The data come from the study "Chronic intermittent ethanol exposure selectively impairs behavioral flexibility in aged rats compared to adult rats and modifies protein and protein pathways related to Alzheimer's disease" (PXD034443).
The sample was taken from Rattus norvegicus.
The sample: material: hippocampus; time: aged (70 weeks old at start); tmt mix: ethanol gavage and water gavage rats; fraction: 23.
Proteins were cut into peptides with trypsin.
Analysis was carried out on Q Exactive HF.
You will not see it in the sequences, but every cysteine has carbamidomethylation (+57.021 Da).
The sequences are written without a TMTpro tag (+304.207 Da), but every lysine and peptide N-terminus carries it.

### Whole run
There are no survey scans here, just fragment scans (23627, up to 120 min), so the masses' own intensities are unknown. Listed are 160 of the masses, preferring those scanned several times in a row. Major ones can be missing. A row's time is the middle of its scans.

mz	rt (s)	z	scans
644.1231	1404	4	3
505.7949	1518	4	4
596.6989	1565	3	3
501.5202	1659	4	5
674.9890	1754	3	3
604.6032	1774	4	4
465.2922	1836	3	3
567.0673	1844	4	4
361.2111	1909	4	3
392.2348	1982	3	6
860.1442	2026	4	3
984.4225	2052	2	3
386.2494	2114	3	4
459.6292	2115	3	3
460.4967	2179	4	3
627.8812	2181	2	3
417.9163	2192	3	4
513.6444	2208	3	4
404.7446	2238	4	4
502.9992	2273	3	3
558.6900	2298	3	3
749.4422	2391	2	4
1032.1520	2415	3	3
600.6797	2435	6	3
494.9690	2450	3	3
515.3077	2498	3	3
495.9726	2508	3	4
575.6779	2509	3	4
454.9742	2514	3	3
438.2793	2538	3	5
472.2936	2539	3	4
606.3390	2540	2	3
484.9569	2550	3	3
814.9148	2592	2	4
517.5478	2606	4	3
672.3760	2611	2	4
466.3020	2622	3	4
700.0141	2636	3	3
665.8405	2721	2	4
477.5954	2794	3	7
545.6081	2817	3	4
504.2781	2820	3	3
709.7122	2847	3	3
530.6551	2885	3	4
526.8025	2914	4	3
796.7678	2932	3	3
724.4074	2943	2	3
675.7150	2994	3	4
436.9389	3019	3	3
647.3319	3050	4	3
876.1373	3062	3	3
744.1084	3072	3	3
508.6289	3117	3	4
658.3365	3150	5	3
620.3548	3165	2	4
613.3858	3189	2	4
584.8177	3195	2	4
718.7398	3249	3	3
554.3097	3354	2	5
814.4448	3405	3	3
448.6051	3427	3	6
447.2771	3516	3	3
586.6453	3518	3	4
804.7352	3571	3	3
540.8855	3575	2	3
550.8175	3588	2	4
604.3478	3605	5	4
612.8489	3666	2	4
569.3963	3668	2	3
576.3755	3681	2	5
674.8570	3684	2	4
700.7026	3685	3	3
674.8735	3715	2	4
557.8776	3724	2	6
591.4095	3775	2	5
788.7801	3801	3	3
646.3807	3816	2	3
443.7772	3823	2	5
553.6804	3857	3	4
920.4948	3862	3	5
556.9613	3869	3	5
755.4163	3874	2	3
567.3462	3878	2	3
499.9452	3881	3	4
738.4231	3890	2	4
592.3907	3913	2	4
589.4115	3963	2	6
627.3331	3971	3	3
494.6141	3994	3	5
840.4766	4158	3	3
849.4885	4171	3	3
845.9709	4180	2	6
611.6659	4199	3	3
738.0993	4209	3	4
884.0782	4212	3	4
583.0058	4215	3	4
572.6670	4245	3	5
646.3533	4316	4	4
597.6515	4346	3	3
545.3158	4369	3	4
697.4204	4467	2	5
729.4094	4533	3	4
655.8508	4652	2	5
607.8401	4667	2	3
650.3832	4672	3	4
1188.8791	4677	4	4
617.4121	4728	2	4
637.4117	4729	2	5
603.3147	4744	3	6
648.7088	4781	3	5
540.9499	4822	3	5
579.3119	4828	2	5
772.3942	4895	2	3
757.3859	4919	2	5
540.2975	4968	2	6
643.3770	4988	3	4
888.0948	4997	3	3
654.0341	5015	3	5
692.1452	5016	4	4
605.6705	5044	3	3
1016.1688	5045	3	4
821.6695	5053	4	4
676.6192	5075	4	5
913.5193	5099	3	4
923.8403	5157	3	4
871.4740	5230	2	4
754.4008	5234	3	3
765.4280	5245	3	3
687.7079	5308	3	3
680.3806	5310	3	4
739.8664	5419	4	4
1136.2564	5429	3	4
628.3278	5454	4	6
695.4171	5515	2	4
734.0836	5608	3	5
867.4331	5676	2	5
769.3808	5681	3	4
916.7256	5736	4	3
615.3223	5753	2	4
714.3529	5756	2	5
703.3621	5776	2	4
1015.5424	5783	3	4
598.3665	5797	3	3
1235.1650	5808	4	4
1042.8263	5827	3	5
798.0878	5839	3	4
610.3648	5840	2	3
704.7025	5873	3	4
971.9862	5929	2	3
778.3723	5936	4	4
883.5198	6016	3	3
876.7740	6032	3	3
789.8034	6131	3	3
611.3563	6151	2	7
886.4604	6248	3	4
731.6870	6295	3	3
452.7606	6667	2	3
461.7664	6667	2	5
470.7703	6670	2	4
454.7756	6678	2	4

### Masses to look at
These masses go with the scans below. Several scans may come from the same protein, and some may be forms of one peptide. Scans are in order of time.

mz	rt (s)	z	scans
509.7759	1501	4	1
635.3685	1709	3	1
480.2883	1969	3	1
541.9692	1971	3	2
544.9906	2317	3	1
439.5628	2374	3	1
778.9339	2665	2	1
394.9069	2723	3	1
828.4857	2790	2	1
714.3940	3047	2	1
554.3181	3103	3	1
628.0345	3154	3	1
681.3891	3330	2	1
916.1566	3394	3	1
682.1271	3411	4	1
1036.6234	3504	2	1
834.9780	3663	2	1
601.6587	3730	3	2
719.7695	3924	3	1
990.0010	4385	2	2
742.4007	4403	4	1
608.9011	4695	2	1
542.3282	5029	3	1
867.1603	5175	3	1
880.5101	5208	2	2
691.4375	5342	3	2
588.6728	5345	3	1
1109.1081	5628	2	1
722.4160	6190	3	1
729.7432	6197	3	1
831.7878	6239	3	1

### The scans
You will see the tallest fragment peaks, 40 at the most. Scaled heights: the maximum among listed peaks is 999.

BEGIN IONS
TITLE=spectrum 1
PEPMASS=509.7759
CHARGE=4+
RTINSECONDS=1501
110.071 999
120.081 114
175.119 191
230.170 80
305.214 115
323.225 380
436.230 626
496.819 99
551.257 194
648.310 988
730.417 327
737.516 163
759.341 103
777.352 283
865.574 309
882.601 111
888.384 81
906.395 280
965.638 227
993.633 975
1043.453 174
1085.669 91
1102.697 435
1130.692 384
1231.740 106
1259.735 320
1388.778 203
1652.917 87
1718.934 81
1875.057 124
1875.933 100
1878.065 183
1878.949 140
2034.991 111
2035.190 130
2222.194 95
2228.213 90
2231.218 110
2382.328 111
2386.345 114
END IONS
Matched peaks: 175.119 [y1] | 436.230 [y4] | 551.257 [y5] | 648.310 [y6] | 777.352 [y7] | 906.395 [y8] | 1043.453 [y9] | 737.516 [b1] | 865.574 [b2] | 993.633 [b3] | 1130.692 [b4] | 1259.735 [b5] | 1388.778 [b6] | 759.341 [y7-H2O] | 888.384 [y8-H2O] | 965.638 [a3] | 1102.697 [a4] | 1231.740 [a5] | 110.071 [imm H] | 120.081 [imm F] | 305.214 [tag ion]
Likeliest peptide: KQQHEEPDGGFR [0.99]

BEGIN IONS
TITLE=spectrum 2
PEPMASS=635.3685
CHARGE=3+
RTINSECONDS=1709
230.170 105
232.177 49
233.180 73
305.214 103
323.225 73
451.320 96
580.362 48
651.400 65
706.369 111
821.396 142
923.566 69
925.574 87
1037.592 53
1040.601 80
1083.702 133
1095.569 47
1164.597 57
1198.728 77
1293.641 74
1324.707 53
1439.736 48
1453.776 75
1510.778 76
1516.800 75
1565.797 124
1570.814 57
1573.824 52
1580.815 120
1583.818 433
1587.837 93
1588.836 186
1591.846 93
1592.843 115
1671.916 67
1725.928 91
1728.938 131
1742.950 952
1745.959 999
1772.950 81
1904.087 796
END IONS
Matched peaks: 451.320 [y1] | 580.362 [y2] | 651.400 [y3] | 1083.702 [y4] | 1198.728 [y5] | 706.369 [b4] | 821.396 [b5] | 1453.776 [b8] | 1904.087 [parent] | 305.214 [tag ion]
Likeliest peptide: NTADDKAEK [0.90]

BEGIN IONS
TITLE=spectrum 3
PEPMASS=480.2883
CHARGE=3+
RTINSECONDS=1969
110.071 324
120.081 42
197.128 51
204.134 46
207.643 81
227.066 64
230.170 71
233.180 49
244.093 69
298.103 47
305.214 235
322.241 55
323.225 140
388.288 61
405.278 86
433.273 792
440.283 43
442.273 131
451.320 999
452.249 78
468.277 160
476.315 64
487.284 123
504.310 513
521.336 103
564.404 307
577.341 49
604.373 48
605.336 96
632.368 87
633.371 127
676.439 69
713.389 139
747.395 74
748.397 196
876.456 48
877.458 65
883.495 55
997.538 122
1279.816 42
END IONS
Matched peaks: 451.320 [y1] | 564.404 [y2] | 468.277 [y5++] | 433.273 [b1] | 504.310 [b2] | 632.368 [b3] | 747.395 [b4] | 487.284 [b2-NH3] | 405.278 [a1] | 476.315 [a2] | 604.373 [a3] | 244.093 [QD internal] | 305.214 [tag ion]
Likeliest peptide: QAQDQIK [0.99]

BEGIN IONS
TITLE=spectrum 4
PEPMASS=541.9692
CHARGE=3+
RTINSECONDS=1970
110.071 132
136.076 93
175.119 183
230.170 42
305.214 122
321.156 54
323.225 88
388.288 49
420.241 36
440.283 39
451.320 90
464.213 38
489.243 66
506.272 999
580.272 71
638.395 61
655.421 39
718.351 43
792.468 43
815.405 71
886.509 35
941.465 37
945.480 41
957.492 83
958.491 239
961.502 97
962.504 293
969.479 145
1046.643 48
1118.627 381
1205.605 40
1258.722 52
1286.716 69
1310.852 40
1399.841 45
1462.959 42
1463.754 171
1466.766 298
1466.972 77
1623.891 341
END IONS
Matched peaks: 175.119 [y1] | 506.272 [y4] | 718.351 [y6] | 815.405 [y7] | 969.479 [y9] | 655.421 [b3] | 1118.627 [b8] | 1286.716 [b10] | 321.156 [y2-NH3] | 489.243 [y4-NH3] | 1205.605 [y11-NH3] | 638.395 [b3-NH3] | 792.468 [b5-NH3] | 1258.722 [a10] | 1623.891 [parent] | 464.213 [PGPPD internal] | 136.076 [imm Y] | 305.214 [tag ion]
Likeliest peptide: PPRPGPPDPAYR [0.99]

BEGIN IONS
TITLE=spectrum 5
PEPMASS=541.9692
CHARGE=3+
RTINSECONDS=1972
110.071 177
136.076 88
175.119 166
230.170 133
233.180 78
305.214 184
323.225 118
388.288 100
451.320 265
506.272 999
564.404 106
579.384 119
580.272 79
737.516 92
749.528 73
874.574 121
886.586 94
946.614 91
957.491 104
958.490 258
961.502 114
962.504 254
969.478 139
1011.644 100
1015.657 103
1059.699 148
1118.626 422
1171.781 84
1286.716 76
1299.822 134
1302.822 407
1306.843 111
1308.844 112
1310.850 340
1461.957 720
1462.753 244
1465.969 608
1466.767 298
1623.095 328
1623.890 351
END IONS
Same precursor as scan 4 and at about the same time. The peaks in common include that scan's b8, b10, y1, y4 and y9.
Matched peaks: 175.119 [y1] | 506.272 [y4] | 969.478 [y9] | 1118.626 [b8] | 1286.716 [b10] | 1623.890 [parent] | 136.076 [imm Y] | 305.214 [tag ion]
Likeliest peptide: PPRPGPPDPAYR [0.60]; something else [0.40]

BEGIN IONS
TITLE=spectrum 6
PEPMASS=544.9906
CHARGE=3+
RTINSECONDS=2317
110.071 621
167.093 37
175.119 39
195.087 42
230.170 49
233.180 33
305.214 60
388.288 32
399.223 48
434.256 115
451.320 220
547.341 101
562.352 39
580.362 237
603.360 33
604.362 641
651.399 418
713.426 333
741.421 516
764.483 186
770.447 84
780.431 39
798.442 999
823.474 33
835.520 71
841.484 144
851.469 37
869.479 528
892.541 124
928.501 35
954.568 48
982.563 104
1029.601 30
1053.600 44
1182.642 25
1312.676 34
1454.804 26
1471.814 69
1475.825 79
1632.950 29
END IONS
Matched peaks: 451.320 [y1] | 580.362 [y2] | 651.399 [y3] | 764.483 [y4] | 835.520 [y5] | 892.541 [y6] | 1029.601 [y7] | 434.256 [b1] | 547.341 [b2] | 604.362 [b3] | 741.421 [b4] | 798.442 [b5] | 869.479 [b6] | 982.563 [b7] | 1053.600 [b8] | 1182.642 [b9] | 562.352 [y2-H2O] | 780.431 [b5-H2O] | 851.469 [b6-H2O] | 713.426 [a4] | 770.447 [a5] | 841.484 [a6] | 954.568 [a7] | 1632.950 [parent] | 167.093 [GH-CO internal] | 195.087 [GH internal] | 110.071 [imm H] | 305.214 [tag ion]
Likeliest peptide: ELGHGALAEK [0.99]

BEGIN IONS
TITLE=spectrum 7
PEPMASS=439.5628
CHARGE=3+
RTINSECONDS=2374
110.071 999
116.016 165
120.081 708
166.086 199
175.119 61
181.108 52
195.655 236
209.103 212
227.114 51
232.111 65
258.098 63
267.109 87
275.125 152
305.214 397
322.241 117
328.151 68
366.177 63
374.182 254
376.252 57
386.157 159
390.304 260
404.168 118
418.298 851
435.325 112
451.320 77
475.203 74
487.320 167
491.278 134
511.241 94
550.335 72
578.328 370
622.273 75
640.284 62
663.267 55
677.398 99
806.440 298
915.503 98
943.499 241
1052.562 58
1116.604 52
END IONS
Matched peaks: 166.086 [y1] | 374.182 [y3] | 511.241 [y4] | 640.284 [y5] | 418.298 [b1] | 578.328 [b2] | 677.398 [b3] | 806.440 [b4] | 943.499 [b5] | 622.273 [y5-H2O] | 390.304 [a1] | 550.335 [a2] | 915.503 [a5] | 181.108 [HA-CO internal] | 209.103 [HA internal] | 267.109 [EH internal] | 275.125 [HH internal] | 366.177 [VEH internal] | 386.157 [EHH-H2O internal] | 404.168 [EHH internal] | 475.203 [EHHA internal] | 110.071 [imm H] | 120.081 [imm F] | 305.214 [tag ion]
Likeliest peptide: ICVEHHAF [0.99]

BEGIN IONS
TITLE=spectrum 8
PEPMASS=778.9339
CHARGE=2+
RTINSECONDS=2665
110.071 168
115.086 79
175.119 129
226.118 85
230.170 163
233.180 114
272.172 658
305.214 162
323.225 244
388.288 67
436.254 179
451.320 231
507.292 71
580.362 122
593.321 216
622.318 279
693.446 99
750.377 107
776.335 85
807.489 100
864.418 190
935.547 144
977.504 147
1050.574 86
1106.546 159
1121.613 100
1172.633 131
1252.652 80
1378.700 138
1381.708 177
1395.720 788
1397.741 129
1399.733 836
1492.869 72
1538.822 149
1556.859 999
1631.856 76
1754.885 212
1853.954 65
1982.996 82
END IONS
Matched peaks: 451.320 [y1] | 580.362 [y2] | 693.446 [y3] | 807.489 [y4] | 935.547 [y5] | 1050.574 [y6] | 1121.613 [y7] | 436.254 [b1] | 507.292 [b2] | 622.318 [b3] | 750.377 [b4] | 864.418 [b5] | 977.504 [b6] | 1106.546 [b7] | 1556.859 [parent] | 305.214 [tag ion]
Likeliest peptide: MADQNLEK [0.99]

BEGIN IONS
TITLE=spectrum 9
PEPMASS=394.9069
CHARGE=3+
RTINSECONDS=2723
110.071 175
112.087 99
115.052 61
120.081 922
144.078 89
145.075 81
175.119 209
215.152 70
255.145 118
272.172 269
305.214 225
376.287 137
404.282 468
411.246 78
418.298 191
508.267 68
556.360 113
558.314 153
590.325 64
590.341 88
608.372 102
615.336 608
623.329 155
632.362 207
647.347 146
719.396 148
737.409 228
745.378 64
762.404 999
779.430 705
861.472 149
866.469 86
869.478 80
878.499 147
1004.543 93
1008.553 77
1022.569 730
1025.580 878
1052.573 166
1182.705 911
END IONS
Matched peaks: 175.119 [y1] | 272.172 [y2] | 632.362 [y5] | 779.430 [y6] | 404.282 [b1] | 608.372 [b3] | 255.145 [y2-NH3] | 411.246 [y3-NH3] | 558.314 [y4-NH3] | 615.336 [y5-NH3] | 762.404 [y6-NH3] | 376.287 [a1] | 1182.705 [parent] | 508.267 [FGFR internal] | 112.087 [imm R-NH3] | 120.081 [imm F] | 305.214 [tag ion]
Likeliest peptide: VFGFRPR [0.99]

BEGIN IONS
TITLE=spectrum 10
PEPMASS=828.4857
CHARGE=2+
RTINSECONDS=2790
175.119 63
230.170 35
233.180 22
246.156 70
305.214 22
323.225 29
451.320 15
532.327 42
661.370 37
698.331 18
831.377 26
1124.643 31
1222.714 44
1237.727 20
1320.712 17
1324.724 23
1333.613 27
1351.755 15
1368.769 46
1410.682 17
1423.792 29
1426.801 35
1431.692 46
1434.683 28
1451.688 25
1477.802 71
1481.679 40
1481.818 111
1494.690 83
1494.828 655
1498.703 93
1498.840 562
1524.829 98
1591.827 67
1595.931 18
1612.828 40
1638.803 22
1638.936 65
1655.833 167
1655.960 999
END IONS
Matched peaks: 175.119 [y1] | 532.327 [y4] | 661.370 [y5] | 1222.714 [y7] | 1124.643 [b4] | 1237.727 [b5] | 1368.769 [b6] | 1655.960 [parent] | 305.214 [tag ion]
Likeliest peptide: EKEELMLR [0.90]

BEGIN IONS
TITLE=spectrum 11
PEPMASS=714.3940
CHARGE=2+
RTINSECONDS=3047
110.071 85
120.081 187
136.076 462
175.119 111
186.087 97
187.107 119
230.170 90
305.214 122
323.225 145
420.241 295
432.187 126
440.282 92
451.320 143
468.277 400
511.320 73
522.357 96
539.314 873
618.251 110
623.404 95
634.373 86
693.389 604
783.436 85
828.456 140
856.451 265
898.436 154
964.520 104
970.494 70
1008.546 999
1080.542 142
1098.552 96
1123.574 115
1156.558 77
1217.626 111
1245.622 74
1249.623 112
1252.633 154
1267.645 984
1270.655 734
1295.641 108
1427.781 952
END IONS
Matched peaks: none
Likeliest peptide: no confident match

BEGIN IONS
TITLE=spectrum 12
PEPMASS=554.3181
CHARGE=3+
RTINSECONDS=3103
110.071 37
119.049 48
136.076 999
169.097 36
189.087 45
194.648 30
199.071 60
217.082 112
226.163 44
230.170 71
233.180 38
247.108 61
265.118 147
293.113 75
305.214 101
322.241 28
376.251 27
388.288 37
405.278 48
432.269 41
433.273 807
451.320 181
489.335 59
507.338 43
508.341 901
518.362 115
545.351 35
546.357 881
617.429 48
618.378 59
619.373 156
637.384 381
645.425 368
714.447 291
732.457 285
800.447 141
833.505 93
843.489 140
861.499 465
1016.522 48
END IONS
Matched peaks: 451.320 [y1] | 226.163 [y1++] | 508.341 [y2] | 637.384 [y3] | 800.447 [y4] | 1016.522 [y6] | 433.273 [b1] | 546.357 [b2] | 645.425 [b3] | 732.457 [b4] | 861.499 [b5] | 619.373 [y3-H2O] | 714.447 [b4-H2O] | 843.489 [b5-H2O] | 405.278 [a1] | 518.362 [a2] | 617.429 [a3] | 833.505 [a5] | 189.087 [SE-CO internal] | 199.071 [SE-H2O internal] | 217.082 [SE internal] | 265.118 [EY-CO internal] | 293.113 [EY internal] | 136.076 [imm Y] | 305.214 [tag ion]
Likeliest peptide: QIVSEYEGK [0.99]

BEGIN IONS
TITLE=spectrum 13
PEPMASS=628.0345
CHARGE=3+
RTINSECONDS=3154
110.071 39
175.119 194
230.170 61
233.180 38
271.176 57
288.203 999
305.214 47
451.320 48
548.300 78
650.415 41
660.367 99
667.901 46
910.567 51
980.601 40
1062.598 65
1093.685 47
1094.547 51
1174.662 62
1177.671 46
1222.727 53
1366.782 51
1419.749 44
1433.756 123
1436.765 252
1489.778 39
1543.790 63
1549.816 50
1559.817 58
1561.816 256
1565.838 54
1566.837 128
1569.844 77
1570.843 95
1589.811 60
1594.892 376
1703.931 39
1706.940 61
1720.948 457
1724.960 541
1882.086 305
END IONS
Matched peaks: 175.119 [y1] | 288.203 [y2] | 660.367 [y6] | 667.901 [y9++] | 548.300 [b3] | 980.601 [b4] | 1093.685 [b5] | 1222.727 [b6] | 1366.782 [b8] | 1594.892 [b10] | 271.176 [y2-NH3] | 1882.086 [parent] | 305.214 [tag ion]
Likeliest peptide: GADKIEGSIDIR [0.99]

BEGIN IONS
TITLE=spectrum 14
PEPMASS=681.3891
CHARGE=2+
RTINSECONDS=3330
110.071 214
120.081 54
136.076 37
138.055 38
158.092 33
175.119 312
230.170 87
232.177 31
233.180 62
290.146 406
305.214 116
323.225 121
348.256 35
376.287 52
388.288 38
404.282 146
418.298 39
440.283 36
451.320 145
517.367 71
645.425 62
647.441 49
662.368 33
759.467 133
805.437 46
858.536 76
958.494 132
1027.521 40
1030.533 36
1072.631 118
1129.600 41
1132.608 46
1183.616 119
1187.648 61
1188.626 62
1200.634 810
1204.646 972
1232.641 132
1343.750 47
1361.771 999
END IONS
Matched peaks: 175.119 [y1] | 290.146 [y2] | 958.494 [y8] | 404.282 [b1] | 517.367 [b2] | 645.425 [b3] | 759.467 [b4] | 858.536 [b5] | 1072.631 [b7] | 1187.648 [b8] | 158.092 [y1-NH3] | 376.287 [a1] | 1361.771 [parent] | 305.214 [tag ion]
Likeliest peptide: VLQNVVDDR [0.99]

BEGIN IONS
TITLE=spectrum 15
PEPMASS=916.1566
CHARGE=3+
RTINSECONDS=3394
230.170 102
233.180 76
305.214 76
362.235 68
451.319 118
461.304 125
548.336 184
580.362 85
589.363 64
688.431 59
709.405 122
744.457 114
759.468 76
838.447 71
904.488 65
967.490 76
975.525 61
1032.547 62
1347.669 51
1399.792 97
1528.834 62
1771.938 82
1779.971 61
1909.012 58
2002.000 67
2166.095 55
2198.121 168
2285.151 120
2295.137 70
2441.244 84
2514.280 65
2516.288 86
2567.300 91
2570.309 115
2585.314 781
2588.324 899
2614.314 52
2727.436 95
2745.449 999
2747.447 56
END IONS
Matched peaks: 451.319 [y1] | 580.362 [y2] | 709.405 [y3] | 838.447 [y4] | 967.490 [y5] | 1399.792 [y6] | 1528.834 [y7] | 1771.938 [y9] | 362.235 [b1] | 461.304 [b2] | 548.336 [b3] | 744.457 [b5] | 904.488 [b6] | 975.525 [b7] | 1032.547 [b8] | 1347.669 [b10] | 1779.971 [b11] | 1909.012 [b12] | 305.214 [tag ion]
Likeliest peptide: GVSPVCAGWEKEEEEK [0.99]

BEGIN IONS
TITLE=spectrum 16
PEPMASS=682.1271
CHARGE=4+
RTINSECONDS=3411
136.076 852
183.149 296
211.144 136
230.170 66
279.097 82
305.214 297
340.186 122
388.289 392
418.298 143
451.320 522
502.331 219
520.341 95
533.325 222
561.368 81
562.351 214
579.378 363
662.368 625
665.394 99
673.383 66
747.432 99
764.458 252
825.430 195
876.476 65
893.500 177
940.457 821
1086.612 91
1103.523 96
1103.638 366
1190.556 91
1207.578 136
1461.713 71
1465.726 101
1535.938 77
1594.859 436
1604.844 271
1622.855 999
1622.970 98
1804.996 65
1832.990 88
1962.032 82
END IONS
Matched peaks: 451.320 [y1] | 579.378 [y2] | 764.458 [y4] | 893.500 [y5] | 1103.638 [y7] | 1535.938 [y8] | 1622.970 [y9] | 418.298 [b1] | 533.325 [b2] | 662.368 [b3] | 825.430 [b4] | 940.457 [b5] | 1103.523 [b6] | 1190.556 [b7] | 1622.855 [b8] | 1832.990 [b10] | 1962.032 [b11] | 561.368 [y2-H2O] | 562.351 [y2-NH3] | 747.432 [y4-NH3] | 876.476 [y5-NH3] | 1086.612 [y7-NH3] | 1604.844 [b8-H2O] | 1594.859 [a8] | 1804.996 [a10] | 183.149 [PI-CO internal] | 211.144 [PI internal] | 279.097 [YD internal] | 340.186 [PIE internal] | 502.331 [SK-H2O internal] | 520.341 [SK internal] | 136.076 [imm Y] | 305.214 [tag ion]
Likeliest peptide: IDEYDYSKPIEGQQK [0.99]

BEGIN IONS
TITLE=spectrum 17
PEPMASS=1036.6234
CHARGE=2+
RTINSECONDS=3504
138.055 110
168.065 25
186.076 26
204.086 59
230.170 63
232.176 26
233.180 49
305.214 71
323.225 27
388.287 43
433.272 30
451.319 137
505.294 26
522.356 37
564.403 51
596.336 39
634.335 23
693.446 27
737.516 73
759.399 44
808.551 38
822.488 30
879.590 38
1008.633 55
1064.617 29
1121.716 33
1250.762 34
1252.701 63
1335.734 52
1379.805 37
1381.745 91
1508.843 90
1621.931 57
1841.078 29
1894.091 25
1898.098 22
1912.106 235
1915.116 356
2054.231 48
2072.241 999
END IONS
Matched peaks: 451.319 [y1] | 564.403 [y2] | 693.446 [y3] | 822.488 [y4] | 1064.617 [y6] | 1335.734 [y9] | 737.516 [b1] | 808.551 [b2] | 879.590 [b3] | 1008.633 [b4] | 1121.716 [b5] | 1250.762 [b6] | 1379.805 [b7] | 1508.843 [b8] | 1621.931 [b9] | 2072.241 [parent] | 305.214 [tag ion]
Likeliest peptide: KAAELEEELK [0.99]

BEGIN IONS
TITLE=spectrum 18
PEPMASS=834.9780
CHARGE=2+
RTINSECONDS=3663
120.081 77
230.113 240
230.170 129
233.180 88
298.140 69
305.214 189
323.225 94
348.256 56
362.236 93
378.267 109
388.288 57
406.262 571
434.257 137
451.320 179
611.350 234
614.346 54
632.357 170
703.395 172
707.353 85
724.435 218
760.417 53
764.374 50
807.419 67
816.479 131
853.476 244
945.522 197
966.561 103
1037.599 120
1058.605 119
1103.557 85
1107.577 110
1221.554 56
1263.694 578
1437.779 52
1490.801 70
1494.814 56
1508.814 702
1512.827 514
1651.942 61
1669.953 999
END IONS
Matched peaks: 451.320 [y1] | 611.350 [y2] | 724.435 [y3] | 853.476 [y4] | 966.561 [y5] | 1037.599 [y6] | 1263.694 [y8] | 406.262 [b1] | 632.357 [b3] | 703.395 [b4] | 816.479 [b5] | 945.522 [b6] | 1058.605 [b7] | 614.346 [b3-H2O] | 378.267 [a1] | 298.140 [PEA internal] | 305.214 [tag ion]
Likeliest peptide: TPEAIELCK [0.99]

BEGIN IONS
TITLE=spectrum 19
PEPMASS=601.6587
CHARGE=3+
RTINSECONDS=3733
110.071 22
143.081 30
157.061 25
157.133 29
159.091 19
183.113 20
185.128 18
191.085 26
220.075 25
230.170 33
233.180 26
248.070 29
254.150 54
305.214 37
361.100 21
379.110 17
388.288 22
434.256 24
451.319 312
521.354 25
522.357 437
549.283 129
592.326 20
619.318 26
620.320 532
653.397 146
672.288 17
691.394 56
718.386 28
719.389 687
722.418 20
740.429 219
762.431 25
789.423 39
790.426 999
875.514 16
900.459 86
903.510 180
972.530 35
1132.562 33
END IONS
Matched peaks: 451.319 [y1] | 522.357 [y2] | 653.397 [y3] | 740.429 [y4] | 900.459 [y5] | 592.326 [y8++] | 434.256 [b1] | 549.283 [b2] | 620.320 [b3] | 719.389 [b4] | 790.426 [b5] | 903.510 [b6] | 722.418 [y4-H2O] | 1132.562 [b8-H2O] | 691.394 [a4] | 762.431 [a5] | 875.514 [a6] | 157.133 [AL-CO internal] | 185.128 [AL internal] | 220.075 [CS-CO internal] | 248.070 [CS internal] | 361.100 [CSM-H2O internal] | 379.110 [CSM internal] | 305.214 [tag ion]
Likeliest peptide: EDAVALCSMAK [0.99]

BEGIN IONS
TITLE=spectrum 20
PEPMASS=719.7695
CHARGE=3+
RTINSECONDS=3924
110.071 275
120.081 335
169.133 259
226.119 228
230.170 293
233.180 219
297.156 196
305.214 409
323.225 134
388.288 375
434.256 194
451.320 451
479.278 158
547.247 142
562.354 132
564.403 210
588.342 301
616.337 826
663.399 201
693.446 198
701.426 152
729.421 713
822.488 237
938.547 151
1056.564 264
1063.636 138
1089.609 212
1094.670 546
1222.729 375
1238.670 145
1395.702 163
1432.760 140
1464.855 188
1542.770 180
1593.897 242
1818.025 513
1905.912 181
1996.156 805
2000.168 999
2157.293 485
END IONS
Matched peaks: 451.320 [y1] | 564.403 [y2] | 693.446 [y3] | 822.488 [y4] | 1063.636 [y6] | 434.256 [b1] | 1094.670 [b4] | 1222.729 [b5] | 1464.855 [b7] | 1593.897 [b8] | 2157.293 [parent] | 305.214 [tag ion]
Likeliest peptide: ELKDQIEELK [0.99]

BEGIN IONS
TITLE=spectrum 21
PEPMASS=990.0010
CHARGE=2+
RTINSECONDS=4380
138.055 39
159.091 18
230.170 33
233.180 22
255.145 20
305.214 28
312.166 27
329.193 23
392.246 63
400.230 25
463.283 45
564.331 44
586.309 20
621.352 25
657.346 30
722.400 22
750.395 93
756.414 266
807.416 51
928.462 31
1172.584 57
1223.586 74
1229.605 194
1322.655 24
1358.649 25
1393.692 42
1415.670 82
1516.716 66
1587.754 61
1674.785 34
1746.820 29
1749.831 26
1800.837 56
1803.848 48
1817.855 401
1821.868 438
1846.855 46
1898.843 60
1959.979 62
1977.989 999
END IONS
Matched peaks: 329.193 [y3] | 400.230 [y4] | 586.309 [y5] | 657.346 [y6] | 756.414 [y7] | 928.462 [y9] | 1172.584 [y11] | 1229.605 [y12] | 1358.649 [y13] | 1415.670 [y14] | 1516.716 [y15] | 1587.754 [y16] | 392.246 [b1] | 463.283 [b2] | 564.331 [b3] | 621.352 [b4] | 750.395 [b5] | 807.416 [b6] | 1223.586 [b10] | 1322.655 [b11] | 1393.692 [b12] | 255.145 [y2-NH3] | 312.166 [y3-NH3] | 722.400 [a5] | 159.091 [imm W] | 305.214 [tag ion]
Likeliest peptide: SATGEGPFGDVAWAGPR [0.99]

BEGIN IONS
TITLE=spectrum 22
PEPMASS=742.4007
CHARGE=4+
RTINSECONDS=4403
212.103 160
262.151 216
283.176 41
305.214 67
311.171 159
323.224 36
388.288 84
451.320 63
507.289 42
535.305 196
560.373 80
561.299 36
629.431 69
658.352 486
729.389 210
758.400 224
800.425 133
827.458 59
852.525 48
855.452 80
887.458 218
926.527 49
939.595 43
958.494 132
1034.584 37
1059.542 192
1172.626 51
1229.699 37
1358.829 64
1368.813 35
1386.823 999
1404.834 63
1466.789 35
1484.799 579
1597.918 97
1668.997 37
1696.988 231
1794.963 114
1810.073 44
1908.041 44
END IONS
Matched peaks: 262.151 [y2] | 561.299 [y5] | 658.352 [y6] | 729.389 [y7] | 800.425 [y8] | 887.458 [y9] | 958.494 [y10] | 1059.542 [y11] | 1172.626 [y12] | 535.305 [b2] | 1484.799 [b8] | 1794.963 [b11] | 1908.041 [b12] | 758.400 [b5-H3PO4] | 855.452 [b6-H3PO4] | 1386.823 [b8-H3PO4] | 1466.789 [b8-H2O] | 1597.918 [b10-H3PO4] | 1696.988 [b11-H3PO4] | 1810.073 [b12-H3PO4] | 212.103 [PN internal] | 311.171 [PNV internal] | 629.431 [PVK internal] | 939.595 [PVKPNV internal] | 305.214 [tag ion]
Likeliest peptide: TEPGS(+79.97)PVKPNVLTASAAPLADSR [0.95]

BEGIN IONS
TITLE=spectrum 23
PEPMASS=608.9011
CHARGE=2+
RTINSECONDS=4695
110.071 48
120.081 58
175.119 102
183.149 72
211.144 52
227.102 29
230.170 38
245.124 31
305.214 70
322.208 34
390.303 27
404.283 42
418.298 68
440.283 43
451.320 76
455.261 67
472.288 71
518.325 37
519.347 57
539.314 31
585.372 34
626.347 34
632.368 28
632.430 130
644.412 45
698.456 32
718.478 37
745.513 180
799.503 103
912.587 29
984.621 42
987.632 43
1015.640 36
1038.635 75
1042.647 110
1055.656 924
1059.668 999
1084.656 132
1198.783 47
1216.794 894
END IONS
Matched peaks: 175.119 [y1] | 472.288 [y4] | 585.372 [y5] | 698.456 [y6] | 519.347 [b2] | 632.430 [b3] | 745.513 [b4] | 245.124 [y2-NH3] | 455.261 [y4-NH3] | 1216.794 [parent] | 305.214 [tag ion]
Likeliest peptide: TLLLPISR [0.70]; something else [0.30]

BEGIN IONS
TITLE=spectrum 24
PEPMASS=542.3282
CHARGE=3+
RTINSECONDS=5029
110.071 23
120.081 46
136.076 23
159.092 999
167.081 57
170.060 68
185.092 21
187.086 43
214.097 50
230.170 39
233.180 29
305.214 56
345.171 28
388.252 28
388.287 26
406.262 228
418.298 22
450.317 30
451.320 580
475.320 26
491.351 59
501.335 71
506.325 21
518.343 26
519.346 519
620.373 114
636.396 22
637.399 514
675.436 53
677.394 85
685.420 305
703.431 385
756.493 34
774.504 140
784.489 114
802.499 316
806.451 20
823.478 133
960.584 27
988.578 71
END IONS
Matched peaks: 451.320 [y1] | 637.399 [y2] | 823.478 [y3] | 406.262 [b1] | 519.346 [b2] | 703.431 [b4] | 802.499 [b5] | 988.578 [b6] | 620.373 [y2-NH3] | 806.451 [y3-NH3] | 501.335 [b2-H2O] | 685.420 [b4-H2O] | 784.489 [b5-H2O] | 491.351 [a2] | 675.436 [a4] | 774.504 [a5] | 960.584 [a6] | 167.081 [PS-H2O internal] | 185.092 [PS internal] | 159.092 [imm W] | 305.214 [tag ion]
Likeliest peptide: TIPSVWWK [0.99]

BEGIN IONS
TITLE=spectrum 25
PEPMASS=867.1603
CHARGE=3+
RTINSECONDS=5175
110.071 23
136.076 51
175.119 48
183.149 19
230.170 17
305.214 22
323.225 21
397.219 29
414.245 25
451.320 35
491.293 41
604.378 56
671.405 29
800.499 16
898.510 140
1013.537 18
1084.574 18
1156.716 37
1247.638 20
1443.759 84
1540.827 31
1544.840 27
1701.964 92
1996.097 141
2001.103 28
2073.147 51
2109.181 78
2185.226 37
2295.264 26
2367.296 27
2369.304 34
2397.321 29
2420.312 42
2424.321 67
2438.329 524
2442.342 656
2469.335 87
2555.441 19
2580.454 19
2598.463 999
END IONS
Matched peaks: 175.119 [y1] | 414.245 [y4] | 898.510 [y10] | 1013.537 [y11] | 1084.574 [y12] | 1247.638 [y13] | 1443.759 [y15] | 1996.097 [y20] | 2109.181 [y21] | 491.293 [b1] | 604.378 [b2] | 800.499 [b4] | 1156.716 [b7] | 1701.964 [b12] | 2073.147 [b17] | 397.219 [y4-NH3] | 136.076 [imm Y] | 305.214 [tag ion]
Likeliest peptide: WLPVSLRPVYADAAGTALPAAR [0.99]

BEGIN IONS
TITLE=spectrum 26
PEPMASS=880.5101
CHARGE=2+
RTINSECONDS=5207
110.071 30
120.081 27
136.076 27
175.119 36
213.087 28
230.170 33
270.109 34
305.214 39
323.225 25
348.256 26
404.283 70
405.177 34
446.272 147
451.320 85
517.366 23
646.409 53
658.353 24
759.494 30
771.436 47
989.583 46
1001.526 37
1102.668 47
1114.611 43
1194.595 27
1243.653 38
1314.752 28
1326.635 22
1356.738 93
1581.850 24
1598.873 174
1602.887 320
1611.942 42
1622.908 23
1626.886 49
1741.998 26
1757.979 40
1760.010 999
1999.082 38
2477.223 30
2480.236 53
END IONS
Matched peaks: 175.119 [y1] | 446.272 [y4] | 658.353 [y6] | 771.436 [y7] | 1001.526 [y9] | 1114.611 [y10] | 1243.653 [y11] | 1356.738 [y12] | 404.283 [b1] | 517.366 [b2] | 646.409 [b3] | 759.494 [b4] | 989.583 [b6] | 1102.668 [b7] | 1314.752 [b9] | 1760.010 [parent] | 270.109 [PDG internal] | 305.214 [tag ion]
Likeliest peptide: VLEITELPDGITR [0.99]

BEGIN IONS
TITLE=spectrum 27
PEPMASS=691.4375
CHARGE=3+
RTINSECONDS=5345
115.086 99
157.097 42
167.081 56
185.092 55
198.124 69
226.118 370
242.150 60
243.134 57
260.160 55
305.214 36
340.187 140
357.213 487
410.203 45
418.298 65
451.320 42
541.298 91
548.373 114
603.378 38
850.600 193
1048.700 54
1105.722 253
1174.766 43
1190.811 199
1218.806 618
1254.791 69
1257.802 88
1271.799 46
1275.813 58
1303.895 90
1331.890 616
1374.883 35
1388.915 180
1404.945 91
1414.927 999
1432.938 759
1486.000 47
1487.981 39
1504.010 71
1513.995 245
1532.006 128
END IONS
Matched peaks: 260.160 [y2] | 357.213 [y3] | 541.298 [y5] | 418.298 [b1] | 850.600 [b2] | 1048.700 [b4] | 1105.722 [b5] | 1218.806 [b6] | 1331.890 [b7] | 1432.938 [b8] | 1532.006 [b9] | 242.150 [y2-H2O] | 243.134 [y2-NH3] | 340.187 [y3-NH3] | 1414.927 [b8-H2O] | 1513.995 [b9-H2O] | 1190.811 [a6] | 1303.895 [a7] | 1404.945 [a8] | 1504.010 [a9] | 157.097 [PS-CO internal] | 167.081 [PS-H2O internal] | 185.092 [PS internal] | 198.124 [PQ-CO internal] | 226.118 [PQ internal] | 410.203 [PSPQ internal] | 305.214 [tag ion]
Likeliest peptide: IKPTGLLTVPSPQI [0.99]

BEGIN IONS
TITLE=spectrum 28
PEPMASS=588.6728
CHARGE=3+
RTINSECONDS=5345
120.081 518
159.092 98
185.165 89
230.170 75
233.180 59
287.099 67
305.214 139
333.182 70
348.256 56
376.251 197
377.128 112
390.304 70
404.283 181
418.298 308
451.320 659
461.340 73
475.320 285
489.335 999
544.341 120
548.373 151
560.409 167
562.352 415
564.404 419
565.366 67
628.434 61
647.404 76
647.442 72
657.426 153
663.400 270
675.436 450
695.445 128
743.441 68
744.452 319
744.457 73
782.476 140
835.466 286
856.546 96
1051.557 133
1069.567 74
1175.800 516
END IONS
Matched peaks: 451.320 [y1] | 564.404 [y2] | 695.445 [y3] | 782.476 [y4] | 475.320 [b2] | 562.352 [b3] | 675.436 [b4] | 835.466 [b5] | 1069.567 [b7] | 544.341 [b3-H2O] | 657.426 [b4-H2O] | 1051.557 [b7-H2O] | 647.442 [a4] | 120.081 [imm F] | 305.214 [tag ion]
Likeliest peptide: GISICFSMLK [0.98]

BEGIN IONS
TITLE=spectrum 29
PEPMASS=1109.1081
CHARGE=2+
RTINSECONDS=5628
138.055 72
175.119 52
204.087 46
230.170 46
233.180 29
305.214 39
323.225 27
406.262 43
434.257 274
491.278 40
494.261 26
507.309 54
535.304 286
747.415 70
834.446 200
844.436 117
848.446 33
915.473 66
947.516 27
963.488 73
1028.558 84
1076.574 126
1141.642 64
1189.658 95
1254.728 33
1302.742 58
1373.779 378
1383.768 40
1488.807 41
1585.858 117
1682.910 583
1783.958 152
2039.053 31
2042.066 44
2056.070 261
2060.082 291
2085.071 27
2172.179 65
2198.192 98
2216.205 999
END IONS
Matched peaks: 175.119 [y1] | 747.415 [y6] | 834.446 [y7] | 963.488 [y8] | 1076.574 [y9] | 1189.658 [y10] | 1302.742 [y11] | 1373.779 [y12] | 1488.807 [y13] | 1585.858 [y14] | 1682.910 [y15] | 1783.958 [y16] | 434.257 [b1] | 535.304 [b2] | 844.436 [b5] | 915.473 [b6] | 1028.558 [b7] | 1141.642 [b8] | 1254.728 [b9] | 1383.768 [b10] | 406.262 [a1] | 507.309 [a2] | 494.261 [PPDAL internal] | 305.214 [tag ion]
Likeliest peptide: ETPPDALILESPFTNIR [0.99]

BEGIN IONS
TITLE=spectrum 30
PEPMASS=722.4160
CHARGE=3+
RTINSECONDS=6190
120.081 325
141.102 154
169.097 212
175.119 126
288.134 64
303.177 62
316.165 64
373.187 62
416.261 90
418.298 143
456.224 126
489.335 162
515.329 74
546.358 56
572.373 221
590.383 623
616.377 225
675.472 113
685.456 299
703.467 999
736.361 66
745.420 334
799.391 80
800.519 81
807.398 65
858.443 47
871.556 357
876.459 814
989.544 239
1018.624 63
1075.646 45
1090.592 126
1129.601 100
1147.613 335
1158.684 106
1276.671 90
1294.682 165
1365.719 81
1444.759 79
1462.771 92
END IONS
Matched peaks: 175.119 [y1] | 303.177 [y2] | 416.261 [y3] | 515.329 [y4] | 616.377 [y5] | 745.420 [y6] | 876.459 [y7] | 989.544 [y8] | 1090.592 [y9] | 1147.613 [y10] | 1294.682 [y11] | 1365.719 [y12] | 1462.771 [y13] | 418.298 [b1] | 489.335 [b2] | 590.383 [b3] | 703.467 [b4] | 800.519 [b5] | 871.556 [b6] | 1018.624 [b7] | 1075.646 [b8] | 858.443 [y7-H2O] | 1129.601 [y10-H2O] | 1276.671 [y11-H2O] | 1444.759 [y13-H2O] | 572.373 [b3-H2O] | 685.456 [b4-H2O] | 1158.684 [b9-H2O] | 675.472 [a4] | 141.102 [PA-CO internal] | 169.097 [PA internal] | 316.165 [PAF internal] | 373.187 [PAFG internal] | 120.081 [imm F]
Likeliest peptide: IATIPAFGTIMETVIQR [0.99]

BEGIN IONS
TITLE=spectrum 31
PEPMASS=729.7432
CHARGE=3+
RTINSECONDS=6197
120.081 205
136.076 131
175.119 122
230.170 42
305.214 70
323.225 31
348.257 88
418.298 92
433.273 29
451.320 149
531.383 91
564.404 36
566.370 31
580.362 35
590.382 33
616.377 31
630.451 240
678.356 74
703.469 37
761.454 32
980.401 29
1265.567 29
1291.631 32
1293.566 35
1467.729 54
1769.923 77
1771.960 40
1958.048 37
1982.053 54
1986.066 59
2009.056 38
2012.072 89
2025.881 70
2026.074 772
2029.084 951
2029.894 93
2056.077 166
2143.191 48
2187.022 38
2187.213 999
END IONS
Matched peaks: 175.119 [y1] | 616.377 [y5] | 1769.923 [y16] | 418.298 [b1] | 590.382 [b3] | 703.469 [b4] | 1771.960 [b14] | 1467.729 [y13-NH3] | 2187.213 [parent] | 120.081 [imm F] | 305.214 [tag ion]
Likeliest peptide: IATIPAFGTIMETVIQR with a sodium ion in place of a proton (+21.982 Da) (unlocalised) [0.40]; something else [0.60]

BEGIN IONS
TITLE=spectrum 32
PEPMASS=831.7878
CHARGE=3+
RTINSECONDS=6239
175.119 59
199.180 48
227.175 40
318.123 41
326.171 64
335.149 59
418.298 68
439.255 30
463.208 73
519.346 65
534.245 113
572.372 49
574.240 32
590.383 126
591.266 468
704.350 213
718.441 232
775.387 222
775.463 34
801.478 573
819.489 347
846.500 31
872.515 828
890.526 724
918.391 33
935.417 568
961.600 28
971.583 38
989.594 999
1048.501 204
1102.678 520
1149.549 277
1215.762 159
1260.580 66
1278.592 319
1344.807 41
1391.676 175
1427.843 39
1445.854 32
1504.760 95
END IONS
Matched peaks: 175.119 [y1] | 335.149 [y2] | 463.208 [y3] | 534.245 [y4] | 591.266 [y5] | 704.350 [y6] | 775.387 [y7] | 935.417 [y8] | 1048.501 [y9] | 1149.549 [y10] | 1278.592 [y11] | 1391.676 [y12] | 1504.760 [y13] | 418.298 [b1] | 519.346 [b2] | 590.383 [b3] | 718.441 [b4] | 819.489 [b5] | 890.526 [b6] | 989.594 [b7] | 1102.678 [b8] | 1215.762 [b9] | 1344.807 [b10] | 1445.854 [b11] | 318.123 [y2-NH3] | 574.240 [y5-NH3] | 918.391 [y8-NH3] | 1260.580 [y11-H2O] | 572.372 [b3-H2O] | 801.478 [b5-H2O] | 872.515 [b6-H2O] | 971.583 [b7-H2O] | 1427.843 [b11-H2O] | 961.600 [a7] | 199.180 [LI-CO internal] | 227.175 [LI internal]
Likeliest peptide: ITAQTAVLIETLCALGAQCR [0.99]

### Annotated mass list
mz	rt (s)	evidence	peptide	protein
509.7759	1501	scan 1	KQQHEEPDGGFR	Ppp1r12c
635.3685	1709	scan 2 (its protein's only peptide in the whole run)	NTADDKAEK	Usp31 (rests on one peptide)
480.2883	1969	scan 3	QAQDQIK	Ezr
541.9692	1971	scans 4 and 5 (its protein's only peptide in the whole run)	PPRPGPPDPAYR	Tmem198 (rests on one peptide)
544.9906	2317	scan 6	ELGHGALAEK	Pnpt1
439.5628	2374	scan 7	ICVEHHAF	Farp1
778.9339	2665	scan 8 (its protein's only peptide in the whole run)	MADQNLEK	Use1 (rests on one peptide)
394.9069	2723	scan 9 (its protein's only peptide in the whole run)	VFGFRPR	Psmg1 (rests on one peptide)
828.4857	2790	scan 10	EKEELMLR	Ezr
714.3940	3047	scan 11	unknown	-
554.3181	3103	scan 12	QIVSEYEGK	Ccdc93
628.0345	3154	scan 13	GADKIEGSIDIR	Plcg1
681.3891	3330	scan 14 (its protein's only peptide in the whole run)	VLQNVVDDR	Lpp (rests on one peptide)
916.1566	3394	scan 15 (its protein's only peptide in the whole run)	GVSPVCAGWEKEEEEK	Cmc4 (rests on one peptide)
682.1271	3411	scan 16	IDEYDYSKPIEGQQK	Sdha
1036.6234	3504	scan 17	KAAELEEELK	Ppp1r12c
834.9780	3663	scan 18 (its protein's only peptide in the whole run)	TPEAIELCK	Slc33a1 (rests on one peptide)
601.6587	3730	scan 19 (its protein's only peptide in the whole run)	EDAVALCSMAK	Acad8 (rests on one peptide)
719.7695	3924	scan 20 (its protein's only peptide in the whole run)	ELKDQIEELK	Evi5l (rests on one peptide)
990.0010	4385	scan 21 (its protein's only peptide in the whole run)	SATGEGPFGDVAWAGPR	Kcnq2 (rests on one peptide)
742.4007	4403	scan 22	TEPGS(+79.97)PVKPNVLTASAAPLADSR	Ppp1r12c
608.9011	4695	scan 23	TLLLPISR (uncertain)	-
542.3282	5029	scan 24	TIPSVWWK	Abhd12
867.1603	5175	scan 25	WLPVSLRPVYADAAGTALPAAR	Btbd17
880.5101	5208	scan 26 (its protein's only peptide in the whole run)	VLEITELPDGITR	R3hdm1 (rests on one peptide)
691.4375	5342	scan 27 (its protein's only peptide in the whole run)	IKPTGLLTVPSPQI	Tbck (rests on one peptide)
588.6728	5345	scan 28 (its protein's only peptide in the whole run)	GISICFSMLK	Xpo7 (rests on one peptide)
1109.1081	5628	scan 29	ETPPDALILESPFTNIR	Abhd12
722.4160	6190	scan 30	IATIPAFGTIMETVIQR	Relch
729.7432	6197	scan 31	IATIPAFGTIMETVIQR with a sodium ion in place of a proton (+21.982 Da); the site is not settled (only a guess)	Relch, if the peptide is right
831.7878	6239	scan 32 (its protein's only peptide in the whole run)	ITAQTAVLIETLCALGAQCR	Ahcyl1 (rests on one peptide)

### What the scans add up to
- Scans 1, 17 and 22: 3 peptides of Protein phosphatase 1 regulatory subunit (Ppp1r12c, A0A0G2K4R1). These scans cover residues 504-526, 675-686 and 747-756 of its 784 residues.
- Scans 3 and 10: 2 peptides of Ezrin (Ezr, P31977). These scans cover residues 343-350 and 406-412 of its 586 residues.
- Scans 24 and 29: 2 peptides of Lysophosphatidylserine lipase ABHD12 (Abhd12, Q6AYT7). These scans cover residues 143-150 and 263-279 of its 398 residues.